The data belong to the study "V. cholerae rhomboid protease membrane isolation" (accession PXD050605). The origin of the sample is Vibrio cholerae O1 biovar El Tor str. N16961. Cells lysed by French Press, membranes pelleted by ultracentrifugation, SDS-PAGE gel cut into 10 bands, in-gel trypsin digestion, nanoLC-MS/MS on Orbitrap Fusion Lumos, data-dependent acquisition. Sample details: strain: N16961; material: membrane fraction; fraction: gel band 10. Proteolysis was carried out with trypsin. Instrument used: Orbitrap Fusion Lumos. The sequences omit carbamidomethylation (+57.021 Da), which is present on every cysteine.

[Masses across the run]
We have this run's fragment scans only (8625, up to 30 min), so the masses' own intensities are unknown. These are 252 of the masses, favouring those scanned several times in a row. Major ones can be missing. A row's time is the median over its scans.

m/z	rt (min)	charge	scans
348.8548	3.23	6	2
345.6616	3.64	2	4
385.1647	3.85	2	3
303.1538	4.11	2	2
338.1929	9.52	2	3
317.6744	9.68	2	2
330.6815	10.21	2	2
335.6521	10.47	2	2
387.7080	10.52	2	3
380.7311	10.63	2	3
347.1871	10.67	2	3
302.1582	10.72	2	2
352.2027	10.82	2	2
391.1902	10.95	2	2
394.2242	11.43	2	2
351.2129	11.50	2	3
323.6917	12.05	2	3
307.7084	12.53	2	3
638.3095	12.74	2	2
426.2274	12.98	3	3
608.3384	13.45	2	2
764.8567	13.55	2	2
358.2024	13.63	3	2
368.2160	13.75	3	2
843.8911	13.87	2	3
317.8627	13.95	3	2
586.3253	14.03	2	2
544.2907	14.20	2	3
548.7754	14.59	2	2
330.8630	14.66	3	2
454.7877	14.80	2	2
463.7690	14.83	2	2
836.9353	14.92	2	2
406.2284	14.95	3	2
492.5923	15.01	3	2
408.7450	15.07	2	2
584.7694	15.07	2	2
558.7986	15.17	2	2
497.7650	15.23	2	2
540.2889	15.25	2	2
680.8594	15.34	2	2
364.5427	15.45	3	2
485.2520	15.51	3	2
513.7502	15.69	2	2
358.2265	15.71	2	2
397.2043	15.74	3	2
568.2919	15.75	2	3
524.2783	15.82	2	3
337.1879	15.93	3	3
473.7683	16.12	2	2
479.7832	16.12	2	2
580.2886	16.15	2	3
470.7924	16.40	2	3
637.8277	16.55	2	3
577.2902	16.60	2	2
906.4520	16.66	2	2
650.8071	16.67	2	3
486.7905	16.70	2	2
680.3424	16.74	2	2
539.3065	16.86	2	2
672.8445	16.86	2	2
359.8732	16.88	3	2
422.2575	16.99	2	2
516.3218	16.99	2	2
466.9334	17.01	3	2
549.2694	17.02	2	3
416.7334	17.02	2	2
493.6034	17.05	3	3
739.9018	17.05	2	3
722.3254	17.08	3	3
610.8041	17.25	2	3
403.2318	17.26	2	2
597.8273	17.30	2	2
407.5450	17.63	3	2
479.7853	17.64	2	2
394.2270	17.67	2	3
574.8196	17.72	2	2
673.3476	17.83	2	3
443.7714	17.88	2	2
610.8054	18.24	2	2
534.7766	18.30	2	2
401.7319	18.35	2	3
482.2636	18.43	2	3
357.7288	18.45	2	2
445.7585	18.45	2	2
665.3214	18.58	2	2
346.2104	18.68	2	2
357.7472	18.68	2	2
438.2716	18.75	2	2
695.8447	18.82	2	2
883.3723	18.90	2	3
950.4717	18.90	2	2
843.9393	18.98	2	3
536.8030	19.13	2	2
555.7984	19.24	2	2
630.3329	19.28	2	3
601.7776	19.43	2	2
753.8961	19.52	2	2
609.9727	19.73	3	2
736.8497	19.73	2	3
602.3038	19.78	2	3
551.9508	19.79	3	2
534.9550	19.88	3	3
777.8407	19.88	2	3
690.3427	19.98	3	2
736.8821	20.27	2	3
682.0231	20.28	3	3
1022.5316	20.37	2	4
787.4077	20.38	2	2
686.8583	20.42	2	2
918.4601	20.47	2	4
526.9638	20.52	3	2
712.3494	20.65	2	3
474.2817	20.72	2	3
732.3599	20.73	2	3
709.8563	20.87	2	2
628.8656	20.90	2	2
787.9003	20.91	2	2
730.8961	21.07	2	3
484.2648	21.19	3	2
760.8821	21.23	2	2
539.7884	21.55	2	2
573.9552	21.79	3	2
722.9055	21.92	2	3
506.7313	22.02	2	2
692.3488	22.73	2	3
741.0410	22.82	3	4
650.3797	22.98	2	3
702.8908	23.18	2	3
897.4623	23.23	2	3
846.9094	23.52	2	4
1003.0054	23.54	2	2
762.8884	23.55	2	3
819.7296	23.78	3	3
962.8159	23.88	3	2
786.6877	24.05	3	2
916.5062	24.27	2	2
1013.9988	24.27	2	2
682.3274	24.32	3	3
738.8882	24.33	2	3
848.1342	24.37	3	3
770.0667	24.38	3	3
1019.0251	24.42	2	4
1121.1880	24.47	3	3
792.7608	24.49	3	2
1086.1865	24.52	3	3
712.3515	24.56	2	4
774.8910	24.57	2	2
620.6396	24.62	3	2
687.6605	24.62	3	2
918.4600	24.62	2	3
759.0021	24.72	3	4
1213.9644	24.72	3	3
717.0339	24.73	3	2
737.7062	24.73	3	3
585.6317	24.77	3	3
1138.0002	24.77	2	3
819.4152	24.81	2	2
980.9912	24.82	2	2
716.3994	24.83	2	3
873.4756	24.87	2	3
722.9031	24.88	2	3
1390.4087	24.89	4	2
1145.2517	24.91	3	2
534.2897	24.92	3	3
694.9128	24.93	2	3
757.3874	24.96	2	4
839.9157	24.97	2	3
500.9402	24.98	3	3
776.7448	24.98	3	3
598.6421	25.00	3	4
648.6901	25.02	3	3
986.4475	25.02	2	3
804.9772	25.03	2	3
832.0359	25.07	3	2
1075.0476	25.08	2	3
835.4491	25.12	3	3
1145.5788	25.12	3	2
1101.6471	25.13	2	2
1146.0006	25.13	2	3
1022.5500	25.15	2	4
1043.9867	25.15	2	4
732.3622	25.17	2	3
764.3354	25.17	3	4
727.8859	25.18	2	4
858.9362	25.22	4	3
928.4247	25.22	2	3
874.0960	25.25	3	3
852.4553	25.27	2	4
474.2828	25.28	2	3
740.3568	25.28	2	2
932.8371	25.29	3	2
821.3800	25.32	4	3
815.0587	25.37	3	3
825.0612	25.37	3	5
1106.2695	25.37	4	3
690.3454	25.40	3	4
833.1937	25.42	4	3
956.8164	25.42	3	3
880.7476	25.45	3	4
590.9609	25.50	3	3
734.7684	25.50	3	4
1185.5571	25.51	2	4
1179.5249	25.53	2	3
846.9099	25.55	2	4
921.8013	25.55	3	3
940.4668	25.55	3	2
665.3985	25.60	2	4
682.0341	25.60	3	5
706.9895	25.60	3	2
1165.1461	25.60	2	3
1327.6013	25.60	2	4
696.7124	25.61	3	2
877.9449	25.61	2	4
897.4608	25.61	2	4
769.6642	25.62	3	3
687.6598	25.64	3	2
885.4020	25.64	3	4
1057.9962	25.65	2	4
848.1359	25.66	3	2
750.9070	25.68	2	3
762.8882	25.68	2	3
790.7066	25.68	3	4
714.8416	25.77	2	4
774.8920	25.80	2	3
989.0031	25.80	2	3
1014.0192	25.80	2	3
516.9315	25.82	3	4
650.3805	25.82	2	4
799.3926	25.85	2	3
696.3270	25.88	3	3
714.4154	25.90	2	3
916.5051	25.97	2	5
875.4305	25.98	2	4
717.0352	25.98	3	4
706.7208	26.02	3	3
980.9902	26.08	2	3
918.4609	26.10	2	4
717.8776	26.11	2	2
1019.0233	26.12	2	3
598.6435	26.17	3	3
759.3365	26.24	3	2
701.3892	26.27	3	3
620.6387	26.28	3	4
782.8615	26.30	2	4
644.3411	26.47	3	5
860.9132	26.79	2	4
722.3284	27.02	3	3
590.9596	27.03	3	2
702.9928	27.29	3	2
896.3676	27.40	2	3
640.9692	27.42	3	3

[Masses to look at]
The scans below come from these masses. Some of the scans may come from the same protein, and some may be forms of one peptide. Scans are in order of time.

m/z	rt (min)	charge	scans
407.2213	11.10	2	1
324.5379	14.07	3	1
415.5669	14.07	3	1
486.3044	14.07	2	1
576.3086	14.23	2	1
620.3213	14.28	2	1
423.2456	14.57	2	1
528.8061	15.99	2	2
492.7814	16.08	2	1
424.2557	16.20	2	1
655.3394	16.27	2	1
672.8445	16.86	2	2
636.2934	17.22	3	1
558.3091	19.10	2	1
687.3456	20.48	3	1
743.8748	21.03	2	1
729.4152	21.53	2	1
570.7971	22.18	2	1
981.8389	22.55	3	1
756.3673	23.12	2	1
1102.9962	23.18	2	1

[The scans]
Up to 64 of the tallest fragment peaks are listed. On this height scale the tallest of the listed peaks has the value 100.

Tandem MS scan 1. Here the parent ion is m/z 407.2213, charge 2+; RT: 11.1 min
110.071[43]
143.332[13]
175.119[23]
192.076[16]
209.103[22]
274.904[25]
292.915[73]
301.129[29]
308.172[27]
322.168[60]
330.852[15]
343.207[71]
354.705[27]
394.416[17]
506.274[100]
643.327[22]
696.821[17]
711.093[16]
Ions assigned:
110.071	imm(H)
175.119	y1
209.103	internal AH
301.129	internal HY
308.172	b3
322.168	y5^2
343.207	y3
506.274	y4
643.327	y5
Best match: VAHYPAR (confidence 0.85)

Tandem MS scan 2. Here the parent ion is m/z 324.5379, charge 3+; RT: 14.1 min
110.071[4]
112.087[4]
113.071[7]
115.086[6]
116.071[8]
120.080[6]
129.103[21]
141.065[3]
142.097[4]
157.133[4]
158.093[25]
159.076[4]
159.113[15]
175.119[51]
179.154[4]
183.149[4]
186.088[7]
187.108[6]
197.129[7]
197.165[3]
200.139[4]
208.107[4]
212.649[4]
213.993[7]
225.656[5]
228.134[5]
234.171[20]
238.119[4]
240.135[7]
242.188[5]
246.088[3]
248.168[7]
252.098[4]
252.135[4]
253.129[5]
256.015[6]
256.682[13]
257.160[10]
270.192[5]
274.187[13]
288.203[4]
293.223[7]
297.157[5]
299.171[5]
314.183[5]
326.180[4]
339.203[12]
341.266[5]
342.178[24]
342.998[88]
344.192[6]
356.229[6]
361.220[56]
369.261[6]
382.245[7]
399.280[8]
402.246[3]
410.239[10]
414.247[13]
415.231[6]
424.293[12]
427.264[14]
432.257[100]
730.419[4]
Ions assigned:
112.087	imm(R-NH3)
141.065	internal AS-H2O
158.093	y1-NH3
159.076	internal AS
159.113	internal SV-CO
175.119	y1
186.088	internal NA
187.108	internal SV
242.188	b2
257.160	y2-NH3
274.187	y2
299.171	internal NAL
314.183	internal KNA
339.203	b3-NH3
344.192	y3-NH3
356.229	b3
361.220	y3
410.239	b4-NH3
414.247	y4-H2O
415.231	y4-NH3
427.264	b4
432.257	y4
730.419	y7
Best match: LKNALASVR (confidence 0.98)

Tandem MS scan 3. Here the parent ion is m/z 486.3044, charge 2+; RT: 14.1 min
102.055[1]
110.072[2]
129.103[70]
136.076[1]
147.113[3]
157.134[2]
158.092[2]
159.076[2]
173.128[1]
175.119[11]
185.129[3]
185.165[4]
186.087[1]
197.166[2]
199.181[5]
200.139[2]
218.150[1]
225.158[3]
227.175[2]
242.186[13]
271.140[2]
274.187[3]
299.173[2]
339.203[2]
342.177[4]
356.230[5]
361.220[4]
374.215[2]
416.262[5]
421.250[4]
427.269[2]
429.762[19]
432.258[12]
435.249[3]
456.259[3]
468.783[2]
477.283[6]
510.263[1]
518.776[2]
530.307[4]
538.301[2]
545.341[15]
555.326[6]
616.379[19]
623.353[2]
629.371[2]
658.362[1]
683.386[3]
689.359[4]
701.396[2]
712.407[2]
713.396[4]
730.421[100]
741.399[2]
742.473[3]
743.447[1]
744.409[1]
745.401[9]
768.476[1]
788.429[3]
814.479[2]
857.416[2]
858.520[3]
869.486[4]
The same neutral mass as scan 2, in a different charge state and at about the same time. Recurring here: that scan's b2, b3, b4, y1, y2, y3, y4 and y7.
Ions assigned:
157.134	internal AL-CO
158.092	y1-NH3
159.076	internal AS
175.119	y1
185.129	internal AL
186.087	internal NA
225.158	b2-NH3
242.186	b2
274.187	y2
299.173	internal NAL
339.203	b3-NH3
356.230	b3
361.220	y3
421.250	y8-NH3^2
427.269	b4
429.762	y8^2
432.258	y4
545.341	y5
616.379	y6
712.407	y7-H2O
713.396	y7-NH3
730.421	y7
858.520	y8
Best match: LKNALASVR (confidence 0.99)

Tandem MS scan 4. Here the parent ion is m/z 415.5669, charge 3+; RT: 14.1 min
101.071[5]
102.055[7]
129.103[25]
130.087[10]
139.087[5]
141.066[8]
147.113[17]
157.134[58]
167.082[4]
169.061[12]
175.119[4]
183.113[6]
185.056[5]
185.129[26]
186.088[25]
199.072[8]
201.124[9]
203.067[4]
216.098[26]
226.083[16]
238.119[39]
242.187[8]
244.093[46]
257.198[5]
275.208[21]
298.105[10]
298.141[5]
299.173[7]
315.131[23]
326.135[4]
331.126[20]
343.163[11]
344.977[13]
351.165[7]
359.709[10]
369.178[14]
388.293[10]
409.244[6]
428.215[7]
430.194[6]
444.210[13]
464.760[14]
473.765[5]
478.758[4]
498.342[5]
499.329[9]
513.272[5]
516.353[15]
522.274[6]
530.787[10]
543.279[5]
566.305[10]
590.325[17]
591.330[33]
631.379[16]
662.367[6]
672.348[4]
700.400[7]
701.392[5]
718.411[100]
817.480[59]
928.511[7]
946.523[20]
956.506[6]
Ions assigned:
101.071	imm(Q)
102.055	imm(E)
129.103	y1-H2O
130.087	y1-NH3
147.113	y1
157.134	a2
185.056	internal SD-H2O
185.129	b2
186.088	internal AN
203.067	internal SD
216.098	internal NE-CO
226.083	internal NE-H2O
242.187	internal LK
244.093	internal NE
257.198	y2-H2O
275.208	y2
299.173	b3
315.131	internal ANE
331.126	internal SDQ
343.163	internal NEV
359.709	y6^2
388.293	y3
409.244	y7^2
428.215	b4
430.194	internal NEVS
444.210	internal SDQL
464.760	y8-H2O^2
473.765	y8^2
498.342	y4-H2O
499.329	y4-NH3
516.353	y4
522.274	y9-NH3^2
530.787	y9^2
566.305	y10^2
631.379	y5
700.400	y6-H2O
718.411	y6
817.480	y7
928.511	y8-H2O
946.523	y8
Best match: LANEVSDQLKK (confidence 0.99)

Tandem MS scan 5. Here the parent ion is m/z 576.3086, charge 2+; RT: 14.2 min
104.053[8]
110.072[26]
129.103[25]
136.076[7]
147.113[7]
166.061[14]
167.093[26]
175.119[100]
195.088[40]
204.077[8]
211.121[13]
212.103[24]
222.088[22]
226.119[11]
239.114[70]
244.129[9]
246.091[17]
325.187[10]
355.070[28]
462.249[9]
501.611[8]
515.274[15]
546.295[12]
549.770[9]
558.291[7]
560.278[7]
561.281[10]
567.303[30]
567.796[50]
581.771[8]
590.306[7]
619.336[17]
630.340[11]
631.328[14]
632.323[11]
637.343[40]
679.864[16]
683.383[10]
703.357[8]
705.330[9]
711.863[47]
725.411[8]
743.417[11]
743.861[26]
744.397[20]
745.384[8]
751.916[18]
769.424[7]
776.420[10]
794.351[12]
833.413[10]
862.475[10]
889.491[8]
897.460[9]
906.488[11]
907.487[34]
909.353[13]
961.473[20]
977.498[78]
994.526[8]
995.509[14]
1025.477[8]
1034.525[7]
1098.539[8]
Ions assigned:
104.053	imm(M)
110.072	imm(H)
175.119	y1
246.091	b2
515.274	b4
567.303	precursor-H2O^2
567.796	precursor-NH3^2
619.336	y5-H2O
637.343	y5
725.411	b6
776.420	y6-NH3
862.475	b7
889.491	y7-NH3
977.498	b8
Best match: MNIRPLHDR (confidence 0.99)

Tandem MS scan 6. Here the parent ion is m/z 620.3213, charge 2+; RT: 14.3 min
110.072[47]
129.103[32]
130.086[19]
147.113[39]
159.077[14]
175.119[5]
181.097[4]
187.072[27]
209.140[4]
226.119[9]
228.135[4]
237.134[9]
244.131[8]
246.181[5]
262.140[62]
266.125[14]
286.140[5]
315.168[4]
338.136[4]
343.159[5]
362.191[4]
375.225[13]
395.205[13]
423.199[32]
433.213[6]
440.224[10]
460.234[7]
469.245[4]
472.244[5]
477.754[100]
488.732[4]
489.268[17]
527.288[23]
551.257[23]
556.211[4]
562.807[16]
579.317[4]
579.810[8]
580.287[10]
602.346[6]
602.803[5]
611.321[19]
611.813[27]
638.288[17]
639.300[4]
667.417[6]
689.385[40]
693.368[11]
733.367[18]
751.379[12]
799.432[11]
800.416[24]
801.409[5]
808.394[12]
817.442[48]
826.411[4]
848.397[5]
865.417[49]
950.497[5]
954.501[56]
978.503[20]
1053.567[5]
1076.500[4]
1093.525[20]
Ions assigned:
110.072	imm(H)
129.103	y1-H2O
130.086	y1-NH3
147.113	y1
159.077	a2
187.072	b2
209.140	internal VH-CO
228.135	internal IN
237.134	internal VH
244.131	y2-H2O
262.140	y2
266.125	internal HQ
286.140	b3
315.168	internal SIN
343.159	internal NID
375.225	y3
395.205	a4
423.199	b4
433.213	b8^2
469.245	y8-NH3^2
472.244	y4-NH3
477.754	y8^2
489.268	y4
527.288	y9^2
551.257	b5
562.807	y10^2
602.346	y5
611.321	precursor-H2O^2
611.813	precursor-NH3^2
638.288	b6
689.385	y6
733.367	b7-H2O
751.379	b7
799.432	y7-H2O
800.416	y7-NH3
817.442	y7
848.397	b8-NH3
865.417	b8
954.501	y8
978.503	b9
1053.567	y9
1076.500	b10-NH3
1093.525	b10
Best match: DAVHQSINIDK (confidence 0.99)

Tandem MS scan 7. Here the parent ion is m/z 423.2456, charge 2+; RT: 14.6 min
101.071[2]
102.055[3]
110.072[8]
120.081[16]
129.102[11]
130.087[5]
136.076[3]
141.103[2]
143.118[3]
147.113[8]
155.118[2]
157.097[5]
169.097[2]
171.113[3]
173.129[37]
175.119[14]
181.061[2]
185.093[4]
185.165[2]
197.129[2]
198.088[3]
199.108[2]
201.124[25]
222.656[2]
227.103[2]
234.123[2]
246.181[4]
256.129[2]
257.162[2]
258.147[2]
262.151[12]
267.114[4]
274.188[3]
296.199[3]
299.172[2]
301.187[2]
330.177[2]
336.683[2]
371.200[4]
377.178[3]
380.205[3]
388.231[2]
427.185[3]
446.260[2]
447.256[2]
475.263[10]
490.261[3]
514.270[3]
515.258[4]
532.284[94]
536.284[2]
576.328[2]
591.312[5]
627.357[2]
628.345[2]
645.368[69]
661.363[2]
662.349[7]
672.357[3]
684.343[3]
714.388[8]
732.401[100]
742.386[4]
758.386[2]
Ions assigned:
143.118	internal IG-CO
171.113	internal IG
173.129	a2
175.119	y1
201.124	b2
257.162	y2-NH3
258.147	internal SIG
274.188	y2
296.199	b3-H2O
388.231	y3
475.263	y4
514.270	y5-H2O
515.258	y5-NH3
532.284	y5
627.357	y6-H2O
628.345	y6-NH3
645.368	y6
714.388	y7-H2O
732.401	y7
Best match: ISIGSNVR (confidence 0.99)

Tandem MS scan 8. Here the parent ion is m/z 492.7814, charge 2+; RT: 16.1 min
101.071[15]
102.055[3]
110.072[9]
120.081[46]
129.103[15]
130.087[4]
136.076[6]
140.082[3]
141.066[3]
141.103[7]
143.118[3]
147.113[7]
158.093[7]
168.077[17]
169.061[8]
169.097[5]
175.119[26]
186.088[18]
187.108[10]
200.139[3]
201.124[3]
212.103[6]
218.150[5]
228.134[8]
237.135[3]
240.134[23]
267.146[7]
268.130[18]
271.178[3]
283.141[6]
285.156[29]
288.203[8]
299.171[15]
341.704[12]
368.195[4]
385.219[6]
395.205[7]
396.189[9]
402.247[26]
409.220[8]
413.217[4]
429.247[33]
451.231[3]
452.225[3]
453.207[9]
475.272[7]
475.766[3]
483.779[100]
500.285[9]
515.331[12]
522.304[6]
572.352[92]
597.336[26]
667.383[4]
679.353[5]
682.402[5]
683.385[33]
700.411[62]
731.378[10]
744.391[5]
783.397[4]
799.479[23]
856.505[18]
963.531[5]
Ions assigned:
101.071	a1
158.093	a2
168.077	b2-H2O
169.061	b2-NH3
175.119	y1
186.088	b2
200.139	internal VQ-CO
228.134	internal VQ
267.146	b3-H2O
268.130	b3-NH3
271.178	y2-NH3
285.156	b3
288.203	y2
299.171	internal QGI
385.219	y3-NH3
395.205	b4-H2O
396.189	b4-NH3
402.247	y3
413.217	b4
452.225	b5-H2O
453.207	b5-NH3
483.779	precursor-H2O^2
515.331	y4
572.352	y5
679.353	b7-H2O
683.385	y6-NH3
700.411	y6
799.479	y7
856.505	y8
Best match: QGVQGINIR (confidence 0.99)

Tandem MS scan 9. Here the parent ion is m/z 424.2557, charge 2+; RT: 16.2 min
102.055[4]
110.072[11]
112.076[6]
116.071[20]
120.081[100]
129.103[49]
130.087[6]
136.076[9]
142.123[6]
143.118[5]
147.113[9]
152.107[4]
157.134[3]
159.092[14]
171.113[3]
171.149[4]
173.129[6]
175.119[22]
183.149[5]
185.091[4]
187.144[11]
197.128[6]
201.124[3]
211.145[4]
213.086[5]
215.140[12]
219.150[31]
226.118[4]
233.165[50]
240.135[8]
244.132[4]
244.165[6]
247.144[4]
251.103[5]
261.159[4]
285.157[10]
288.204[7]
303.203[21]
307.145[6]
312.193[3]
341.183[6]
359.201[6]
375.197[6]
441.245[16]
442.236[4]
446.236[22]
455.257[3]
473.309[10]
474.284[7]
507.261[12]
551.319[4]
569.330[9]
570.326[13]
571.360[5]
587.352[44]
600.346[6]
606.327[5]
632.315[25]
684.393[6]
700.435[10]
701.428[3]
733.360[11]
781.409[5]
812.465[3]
Ions assigned:
120.081	imm(F)
129.103	y1-H2O
130.087	y1-NH3
147.113	y1
233.165	a2
261.159	b2
285.157	internal ANV
303.203	y3
446.236	b4
570.326	y6-NH3
587.352	y6
700.435	y7
Best match: FLANVVGK (confidence 0.95)

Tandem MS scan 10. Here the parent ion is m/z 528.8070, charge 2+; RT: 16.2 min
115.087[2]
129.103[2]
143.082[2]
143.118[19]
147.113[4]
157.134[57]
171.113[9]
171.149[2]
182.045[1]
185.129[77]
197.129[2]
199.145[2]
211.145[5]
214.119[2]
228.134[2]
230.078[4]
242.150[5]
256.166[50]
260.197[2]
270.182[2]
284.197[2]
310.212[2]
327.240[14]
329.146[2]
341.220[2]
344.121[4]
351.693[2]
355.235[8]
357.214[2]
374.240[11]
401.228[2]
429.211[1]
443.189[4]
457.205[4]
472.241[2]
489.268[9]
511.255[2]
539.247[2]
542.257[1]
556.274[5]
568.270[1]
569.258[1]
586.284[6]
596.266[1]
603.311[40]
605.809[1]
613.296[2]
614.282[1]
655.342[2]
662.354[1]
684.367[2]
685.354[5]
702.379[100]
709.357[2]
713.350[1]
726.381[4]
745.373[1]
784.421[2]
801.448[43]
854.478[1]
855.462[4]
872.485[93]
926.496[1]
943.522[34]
Ions assigned:
115.087	internal AA-CO
129.103	y1-H2O
143.082	internal AA
143.118	internal AV-CO
147.113	y1
157.134	a2
171.113	internal AV
171.149	internal VV-CO
185.129	b2
199.145	internal VV
214.119	internal VN
228.134	internal NL
230.078	internal ND
242.150	internal AAV
256.166	b3
260.197	y2
270.182	internal AVV
327.240	a4
329.146	internal VND
341.220	internal AAVV
344.121	internal NDN
351.693	y6^2
355.235	b4
357.214	y3-NH3
374.240	y3
401.228	y7^2
443.189	internal VNDN
457.205	internal NDNL
472.241	y4-NH3
489.268	y4
586.284	y5-NH3
603.311	y5
684.367	y6-H2O
685.354	y6-NH3
702.379	y6
784.421	y7-NH3
801.448	y7
854.478	y8-H2O
855.462	y8-NH3
872.485	y8
926.496	y9-NH3
943.522	y9
Best match: LAAVVNDNLK (confidence 0.99)

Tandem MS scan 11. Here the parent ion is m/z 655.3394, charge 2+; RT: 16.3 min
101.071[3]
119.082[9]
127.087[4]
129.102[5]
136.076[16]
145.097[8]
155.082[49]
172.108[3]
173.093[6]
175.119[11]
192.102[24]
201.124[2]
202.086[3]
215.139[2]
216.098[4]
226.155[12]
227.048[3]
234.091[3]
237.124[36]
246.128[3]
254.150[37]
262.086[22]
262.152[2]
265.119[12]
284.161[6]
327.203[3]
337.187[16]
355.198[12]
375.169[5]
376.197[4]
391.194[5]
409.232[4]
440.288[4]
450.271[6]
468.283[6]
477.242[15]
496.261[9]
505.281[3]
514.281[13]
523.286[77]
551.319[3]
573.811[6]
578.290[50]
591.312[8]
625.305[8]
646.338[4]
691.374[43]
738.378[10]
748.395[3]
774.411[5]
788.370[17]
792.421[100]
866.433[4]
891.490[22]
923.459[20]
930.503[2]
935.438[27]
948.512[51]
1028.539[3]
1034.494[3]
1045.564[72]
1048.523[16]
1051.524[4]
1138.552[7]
Ions assigned:
127.087	internal PG-CO
136.076	imm(Y)
155.082	internal PG
175.119	y1
201.124	internal VT
215.139	internal TL
216.098	internal TN
237.124	a2
254.150	internal PGV
262.152	y2
265.119	b2
337.187	y6-H2O^2
355.198	internal TPGV
376.197	y3
468.283	internal PGVTL
477.242	y4
514.281	y10-H2O^2
523.286	y10^2
573.811	y11^2
578.290	y5
646.338	precursor-H2O^2
691.374	y6
774.411	y7-H2O
792.421	y7
891.490	y8
930.503	y9-H2O
948.512	y9
1028.539	y10-NH3
1045.564	y10
1048.523	b10
Best match: YTPGVTLTTNSR (confidence 0.99)
Probable second peptide in the scan: TCIFYESPHR/2 at m/z 655.30, with b2 262.086, b3 375.169, y3 409.232, y4 496.261, y5 625.305, y6 788.370, y7 935.438

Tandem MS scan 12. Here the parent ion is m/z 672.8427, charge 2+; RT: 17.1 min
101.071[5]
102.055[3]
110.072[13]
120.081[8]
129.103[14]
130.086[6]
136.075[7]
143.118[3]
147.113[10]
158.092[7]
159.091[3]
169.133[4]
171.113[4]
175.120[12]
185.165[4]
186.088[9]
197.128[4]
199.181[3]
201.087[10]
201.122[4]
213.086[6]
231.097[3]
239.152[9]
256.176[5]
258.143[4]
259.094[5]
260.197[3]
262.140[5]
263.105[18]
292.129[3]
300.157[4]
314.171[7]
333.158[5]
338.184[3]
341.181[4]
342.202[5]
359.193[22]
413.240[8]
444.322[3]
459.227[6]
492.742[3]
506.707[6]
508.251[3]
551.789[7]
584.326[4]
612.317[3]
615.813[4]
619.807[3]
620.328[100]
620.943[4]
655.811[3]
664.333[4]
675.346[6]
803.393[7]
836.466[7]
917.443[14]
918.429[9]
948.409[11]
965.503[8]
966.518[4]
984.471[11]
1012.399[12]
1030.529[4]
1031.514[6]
Ions assigned: none made
Best match: unassigned

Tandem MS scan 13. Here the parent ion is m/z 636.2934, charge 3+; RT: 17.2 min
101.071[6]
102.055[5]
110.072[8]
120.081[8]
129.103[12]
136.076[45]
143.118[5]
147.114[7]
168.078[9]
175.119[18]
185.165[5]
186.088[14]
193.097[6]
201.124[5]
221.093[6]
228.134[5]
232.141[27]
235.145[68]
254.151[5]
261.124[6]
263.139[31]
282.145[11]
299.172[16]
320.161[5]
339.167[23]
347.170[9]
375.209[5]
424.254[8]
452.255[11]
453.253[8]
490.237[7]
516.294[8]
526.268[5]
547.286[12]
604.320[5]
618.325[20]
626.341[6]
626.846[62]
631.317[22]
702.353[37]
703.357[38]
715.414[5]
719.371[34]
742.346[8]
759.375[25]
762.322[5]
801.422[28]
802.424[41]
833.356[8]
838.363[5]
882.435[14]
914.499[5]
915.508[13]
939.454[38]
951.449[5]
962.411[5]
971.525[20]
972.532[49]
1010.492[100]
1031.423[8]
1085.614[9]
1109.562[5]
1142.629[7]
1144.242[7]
Ions assigned:
101.071	imm(Q)
102.055	imm(E)
110.072	imm(H)
120.081	imm(F)
136.076	imm(Y)
175.119	y1
516.294	y4
631.317	y5
742.346	y6-NH3
759.375	y6
762.322	b6
833.356	b7
1031.423	b9-H2O
Best match: YHFEQGAESVQDQVNR (confidence 0.90)
Probable second peptide in the scan: YVAGYTASLDGR/2 at m/z 636.81, with y2 232.141, b2 263.139, y3 347.170, y5 547.286, y6 618.325, y7 719.371, y8 882.435, y9 939.454, y10 1010.492, y11 1109.562

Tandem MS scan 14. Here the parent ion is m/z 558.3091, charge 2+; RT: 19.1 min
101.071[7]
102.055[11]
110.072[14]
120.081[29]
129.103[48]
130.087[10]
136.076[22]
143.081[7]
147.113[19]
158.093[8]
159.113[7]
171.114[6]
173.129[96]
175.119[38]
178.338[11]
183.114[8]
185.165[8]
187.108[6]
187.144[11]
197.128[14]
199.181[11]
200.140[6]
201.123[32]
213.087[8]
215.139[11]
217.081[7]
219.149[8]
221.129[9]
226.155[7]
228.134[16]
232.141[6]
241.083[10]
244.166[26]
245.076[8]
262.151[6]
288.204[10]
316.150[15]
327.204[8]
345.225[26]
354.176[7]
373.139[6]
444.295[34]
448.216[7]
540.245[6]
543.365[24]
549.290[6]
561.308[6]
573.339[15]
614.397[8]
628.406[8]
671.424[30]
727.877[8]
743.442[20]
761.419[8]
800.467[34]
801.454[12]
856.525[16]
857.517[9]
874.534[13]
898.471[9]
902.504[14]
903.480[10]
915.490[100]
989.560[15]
Ions assigned:
101.071	imm(Q)
102.055	imm(E)
158.093	y1-NH3
171.114	internal GL
173.129	a2
175.119	y1
183.114	b2-H2O
200.140	internal QV-CO
201.123	b2
217.081	internal DE-CO
228.134	internal QV
245.076	internal DE
288.204	y2
316.150	b3
327.204	internal QVV
345.225	y3
373.139	internal DEQ
444.295	y4
543.365	y5
671.424	y6
800.467	y7
898.471	y8-NH3
915.490	y8
Best match: SLDEQVVGLR (confidence 0.99)

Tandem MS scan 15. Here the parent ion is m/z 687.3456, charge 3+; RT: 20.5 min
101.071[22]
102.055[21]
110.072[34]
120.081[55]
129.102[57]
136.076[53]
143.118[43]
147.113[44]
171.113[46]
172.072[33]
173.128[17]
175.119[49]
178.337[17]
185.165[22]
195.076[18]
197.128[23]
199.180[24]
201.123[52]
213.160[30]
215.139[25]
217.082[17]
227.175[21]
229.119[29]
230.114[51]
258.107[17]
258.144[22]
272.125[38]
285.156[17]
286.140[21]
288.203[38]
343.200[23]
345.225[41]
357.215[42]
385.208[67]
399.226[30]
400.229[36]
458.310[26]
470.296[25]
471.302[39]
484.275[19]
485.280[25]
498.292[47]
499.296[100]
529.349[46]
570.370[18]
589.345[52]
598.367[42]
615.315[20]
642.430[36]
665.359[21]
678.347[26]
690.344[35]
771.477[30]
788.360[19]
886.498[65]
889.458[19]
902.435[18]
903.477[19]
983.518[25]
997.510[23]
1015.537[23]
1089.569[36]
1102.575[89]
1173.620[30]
Ions assigned:
102.055	imm(E)
110.072	imm(H)
129.102	y1-H2O
136.076	imm(Y)
147.113	y1
357.215	y7-H2O^2
788.360	b7
903.477	y9
Best match: TTGHYDLIAANGDVTAAEIK (confidence 0.60)

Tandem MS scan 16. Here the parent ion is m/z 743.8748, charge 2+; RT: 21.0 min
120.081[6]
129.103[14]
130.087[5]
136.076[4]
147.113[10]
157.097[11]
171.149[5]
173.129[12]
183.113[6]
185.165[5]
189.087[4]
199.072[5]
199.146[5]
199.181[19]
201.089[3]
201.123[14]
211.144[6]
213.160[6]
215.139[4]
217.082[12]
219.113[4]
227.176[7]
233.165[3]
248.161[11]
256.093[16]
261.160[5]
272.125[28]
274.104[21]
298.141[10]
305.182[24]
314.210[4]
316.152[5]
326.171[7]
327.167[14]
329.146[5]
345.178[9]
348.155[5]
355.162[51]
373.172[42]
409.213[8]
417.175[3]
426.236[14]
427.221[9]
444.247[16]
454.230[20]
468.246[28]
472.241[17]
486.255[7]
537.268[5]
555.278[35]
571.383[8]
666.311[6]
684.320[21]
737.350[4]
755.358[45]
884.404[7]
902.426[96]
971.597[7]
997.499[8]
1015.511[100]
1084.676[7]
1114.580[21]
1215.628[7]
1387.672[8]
Ions assigned:
120.081	imm(F)
129.103	a2
130.087	y1-NH3
136.076	imm(Y)
147.113	y1
157.097	b2
173.129	internal TV-CO
183.113	internal TV-H2O
185.165	internal VI-CO
189.087	internal DT-CO
199.072	internal DT-H2O
201.089	internal AE
201.123	internal TV
213.160	internal VI
217.082	internal DT
219.113	internal FA
233.165	internal IF-CO
248.161	y2
256.093	internal GDT-H2O
261.160	internal IF
272.125	b3
274.104	internal GDT
298.141	internal DTV-H2O
305.182	y3
314.210	internal TVI
316.152	internal DTV
345.178	a4
348.155	internal FAE
355.162	b4-H2O
373.172	b4
444.247	a5
454.230	b5-H2O
468.246	y4
472.241	b5
537.268	y5-H2O
555.278	y5
666.311	y6-H2O
684.320	y6
737.350	y7-H2O
755.358	y7
902.426	y8
997.499	y9-H2O
1015.511	y9
1114.580	y10
1215.628	y11
1387.672	y13
Best match: VGDTVIFAESYGTK (confidence 0.99)

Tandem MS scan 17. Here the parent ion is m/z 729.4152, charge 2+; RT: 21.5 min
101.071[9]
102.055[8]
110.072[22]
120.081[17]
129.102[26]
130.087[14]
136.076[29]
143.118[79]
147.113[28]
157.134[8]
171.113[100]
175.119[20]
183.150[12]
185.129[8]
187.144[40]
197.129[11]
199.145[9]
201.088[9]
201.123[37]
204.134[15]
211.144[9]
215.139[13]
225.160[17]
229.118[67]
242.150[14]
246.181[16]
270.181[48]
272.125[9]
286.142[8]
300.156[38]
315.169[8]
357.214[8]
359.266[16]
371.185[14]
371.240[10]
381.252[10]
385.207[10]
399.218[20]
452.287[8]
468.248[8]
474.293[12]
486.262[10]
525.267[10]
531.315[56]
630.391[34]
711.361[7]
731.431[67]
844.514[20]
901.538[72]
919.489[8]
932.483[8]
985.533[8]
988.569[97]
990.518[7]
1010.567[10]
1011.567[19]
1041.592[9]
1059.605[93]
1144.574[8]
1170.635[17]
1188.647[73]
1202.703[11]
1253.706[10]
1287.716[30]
Ions assigned:
102.055	imm(E)
129.102	y1-H2O
130.087	y1-NH3
143.118	a2
147.113	y1
171.113	b2
187.144	internal LT-CO
197.129	internal LT-H2O
199.145	internal VV
201.088	internal EA
201.123	internal TV
215.139	internal LT
229.118	internal VE
246.181	y2
270.181	b3
272.125	internal VGD
286.142	internal GDI
300.156	internal VEA
357.214	y7-H2O^2
359.266	y3
385.207	internal VGDI
474.293	y4
531.315	y5
731.431	y7
844.514	y8
901.538	y9
988.569	y10
1041.592	y11-H2O
1059.605	y11
1170.635	y12-H2O
1188.647	y12
1287.716	y13
Best match: AVVEASGLTVGDIVK (confidence 0.99)

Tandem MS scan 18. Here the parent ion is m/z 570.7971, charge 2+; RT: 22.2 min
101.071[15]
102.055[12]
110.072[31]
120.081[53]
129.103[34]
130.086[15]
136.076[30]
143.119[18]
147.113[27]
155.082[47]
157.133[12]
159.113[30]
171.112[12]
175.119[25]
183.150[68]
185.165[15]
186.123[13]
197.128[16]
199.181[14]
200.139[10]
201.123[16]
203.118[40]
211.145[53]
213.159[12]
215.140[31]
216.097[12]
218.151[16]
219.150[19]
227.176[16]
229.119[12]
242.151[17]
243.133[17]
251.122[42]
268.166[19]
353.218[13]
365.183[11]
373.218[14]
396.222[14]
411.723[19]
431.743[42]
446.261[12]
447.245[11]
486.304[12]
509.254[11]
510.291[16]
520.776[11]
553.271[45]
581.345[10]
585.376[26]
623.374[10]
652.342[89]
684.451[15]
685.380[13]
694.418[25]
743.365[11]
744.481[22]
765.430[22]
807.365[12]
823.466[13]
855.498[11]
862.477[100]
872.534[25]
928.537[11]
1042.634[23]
Ions assigned:
120.081	imm(F)
175.119	y1
251.122	a2
431.743	y8^2
553.271	y5
652.342	y6
765.430	y7
862.477	y8
Best match: FMPIVGFSSR (confidence 0.99)

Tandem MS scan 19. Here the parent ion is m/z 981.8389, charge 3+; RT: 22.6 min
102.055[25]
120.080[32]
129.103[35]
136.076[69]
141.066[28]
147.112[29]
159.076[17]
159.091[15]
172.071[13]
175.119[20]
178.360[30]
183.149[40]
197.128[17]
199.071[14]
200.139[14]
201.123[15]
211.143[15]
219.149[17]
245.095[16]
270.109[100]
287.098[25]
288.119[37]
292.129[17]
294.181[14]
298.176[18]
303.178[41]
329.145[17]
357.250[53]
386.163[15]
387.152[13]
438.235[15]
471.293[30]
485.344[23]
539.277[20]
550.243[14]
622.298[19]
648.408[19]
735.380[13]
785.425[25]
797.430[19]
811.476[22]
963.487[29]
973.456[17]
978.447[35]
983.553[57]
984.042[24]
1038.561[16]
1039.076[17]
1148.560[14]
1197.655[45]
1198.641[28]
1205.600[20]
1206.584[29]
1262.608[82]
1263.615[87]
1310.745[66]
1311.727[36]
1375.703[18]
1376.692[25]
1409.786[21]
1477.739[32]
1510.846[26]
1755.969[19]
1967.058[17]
Ions assigned:
102.055	imm(E)
129.103	y1-H2O
136.076	imm(Y)
141.066	b2-H2O
147.112	y1
159.076	b2
270.109	b3-H2O
287.098	internal NGD
288.119	b3
298.176	internal PIS
357.250	y3
485.344	y4
648.408	y5
811.476	y6
983.553	y8
1038.561	y19-H2O^2
1039.076	y19-NH3^2
1197.655	y10
1310.745	y11
1409.786	y12
1510.846	y13
1755.969	y16
Best match: ASEINGDYQPISSATVIDVTAYYKPIK (confidence 0.99)

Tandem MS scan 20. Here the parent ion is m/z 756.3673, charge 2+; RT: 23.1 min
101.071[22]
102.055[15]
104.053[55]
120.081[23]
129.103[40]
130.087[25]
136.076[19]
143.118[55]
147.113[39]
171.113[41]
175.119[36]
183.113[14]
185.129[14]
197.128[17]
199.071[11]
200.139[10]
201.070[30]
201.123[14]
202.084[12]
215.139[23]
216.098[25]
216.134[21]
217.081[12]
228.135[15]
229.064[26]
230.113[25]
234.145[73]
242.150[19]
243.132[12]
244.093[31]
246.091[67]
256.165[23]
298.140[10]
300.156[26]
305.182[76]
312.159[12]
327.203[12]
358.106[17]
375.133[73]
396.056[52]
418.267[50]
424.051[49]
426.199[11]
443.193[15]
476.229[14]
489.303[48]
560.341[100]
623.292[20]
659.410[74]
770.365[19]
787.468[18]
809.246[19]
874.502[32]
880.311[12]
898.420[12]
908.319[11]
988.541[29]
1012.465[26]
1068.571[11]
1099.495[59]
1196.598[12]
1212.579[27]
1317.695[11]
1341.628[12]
Ions assigned:
101.071	imm(Q)
102.055	imm(E)
120.081	imm(F)
143.118	a2
171.113	b2
175.119	y1
300.156	b3
476.229	y3
623.292	y4
770.365	y5
898.420	y6
1012.465	y7
1099.495	y8
1212.579	y9
1341.628	y10
Best match: GIELSNQFFWDR (confidence 0.99)

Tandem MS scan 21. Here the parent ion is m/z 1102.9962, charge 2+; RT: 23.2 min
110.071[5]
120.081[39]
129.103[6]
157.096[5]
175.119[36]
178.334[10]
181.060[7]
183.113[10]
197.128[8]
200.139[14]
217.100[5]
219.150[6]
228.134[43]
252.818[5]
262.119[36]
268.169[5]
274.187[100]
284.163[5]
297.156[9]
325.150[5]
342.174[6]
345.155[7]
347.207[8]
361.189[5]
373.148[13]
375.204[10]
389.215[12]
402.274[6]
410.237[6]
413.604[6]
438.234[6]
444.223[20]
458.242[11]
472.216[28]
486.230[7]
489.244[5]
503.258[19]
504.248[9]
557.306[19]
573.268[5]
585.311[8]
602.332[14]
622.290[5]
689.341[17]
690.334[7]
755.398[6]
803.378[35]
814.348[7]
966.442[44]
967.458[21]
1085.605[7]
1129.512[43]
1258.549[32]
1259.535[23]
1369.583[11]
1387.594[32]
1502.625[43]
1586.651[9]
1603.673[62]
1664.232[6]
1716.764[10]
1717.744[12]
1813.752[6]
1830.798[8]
Ions assigned:
120.081	imm(F)
129.103	internal GV-CO
157.096	internal GV
175.119	y1
200.139	a3
228.134	b3
262.119	internal FN
274.187	y2
347.207	a4
361.189	internal VFN
375.204	b4
389.215	y3
472.216	b5-NH3
486.230	y4-NH3
489.244	b5
503.258	y4
585.311	b6-NH3
602.332	b6
689.341	y5
803.378	y6
966.442	y7
1129.512	y8
1258.549	y9
1369.583	y10-H2O
1387.594	y10
1502.625	y11
1586.651	y12-NH3
1603.673	y12
1716.764	y13
1813.752	y14-NH3
1830.798	y14
Best match: AGVFNLTDEEYYNWNDVR (confidence 0.99)

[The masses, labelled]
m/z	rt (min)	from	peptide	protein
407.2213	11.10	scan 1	VAHYPAR	Translation initiation inhibitor (Q9KP64)
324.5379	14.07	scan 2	LKNALASVR	ParA family protein (Q9KNG6)
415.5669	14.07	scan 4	LANEVSDQLKK	ParA family protein (Q9KNG6)
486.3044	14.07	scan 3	LKNALASVR	ParA family protein (Q9KNG6)
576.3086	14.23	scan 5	MNIRPLHDR	groES1
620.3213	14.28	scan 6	DAVHQSINIDK	Heme transport protein HutA (Q9KM13)
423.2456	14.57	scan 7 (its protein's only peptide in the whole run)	ISIGSNVR	Acetyltransferase RfbO, CysE/LacA/LpxA/NodL family (H9L4Q4) (rests on one peptide)
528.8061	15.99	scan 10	LAAVVNDNLK	ParA family protein (Q9KNG6)
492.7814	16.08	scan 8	QGVQGINIR	Heme transport protein HutA (Q9KM13)
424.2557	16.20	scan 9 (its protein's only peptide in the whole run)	FLANVVGK	cas1c (rests on one peptide)
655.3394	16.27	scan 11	YTPGVTLTTNSR	Heme transport protein HutA (Q9KM13)
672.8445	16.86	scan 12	unknown	-
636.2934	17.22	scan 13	YHFEQGAESVQDQVNR	Cytochrome d ubiquinol oxidase, subunit I (Q9KR03)
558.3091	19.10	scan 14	SLDEQVVGLR	Cytochrome d ubiquinol oxidase, subunit I (Q9KR03)
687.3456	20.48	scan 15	TTGHYDLIAANGDVTAAEIK (uncertain)	ParA family protein (Q9KNG6), if the peptide is right
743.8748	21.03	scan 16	VGDTVIFAESYGTK	groES1
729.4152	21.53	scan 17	AVVEASGLTVGDIVK	Translation initiation inhibitor (Q9KP64)
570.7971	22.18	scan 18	FMPIVGFSSR	Heme transport protein HutA (Q9KM13)
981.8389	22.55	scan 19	ASEINGDYQPISSATVIDVTAYYKPIK	Heme transport protein HutA (Q9KM13)
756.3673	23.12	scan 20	GIELSNQFFWDR	Heme transport protein HutA (Q9KM13)
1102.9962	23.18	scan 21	AGVFNLTDEEYYNWNDVR	Heme transport protein HutA (Q9KM13)

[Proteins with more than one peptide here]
- Scans 1 and 17: 2 peptides of Translation initiation inhibitor (VC_2512, Q9KP64). These scans cover residues 59-73 and 100-106 of its 129 residues.
- Scans 2, 3, 4 and 10: 3 peptides of ParA family protein (VC_2773, Q9KNG6). These scans cover residues 108-116, 168-177 and 192-202 of its 257 residues. Scan 15 may belong here too.
- Scans 5 and 16: 2 peptides of Co-chaperonin GroES 1 (groES1, Q9KNR6). These scans cover residues 1-9 and 61-74 of its 96 residues.
- Scans 6, 8, 11, 18, 19, 20 and 21: 7 peptides of Heme transport protein HutA (VC_A0576, Q9KM13). These scans cover residues 75-95, 539-549, 554-575, 625-651 and 657-674 of its 698 residues.
- Scans 13 and 14: 2 peptides of Cytochrome d ubiquinol oxidase, subunit I (VC_1844, Q9KR03). These scans cover residues 312-321 and 522-537 of its 541 residues.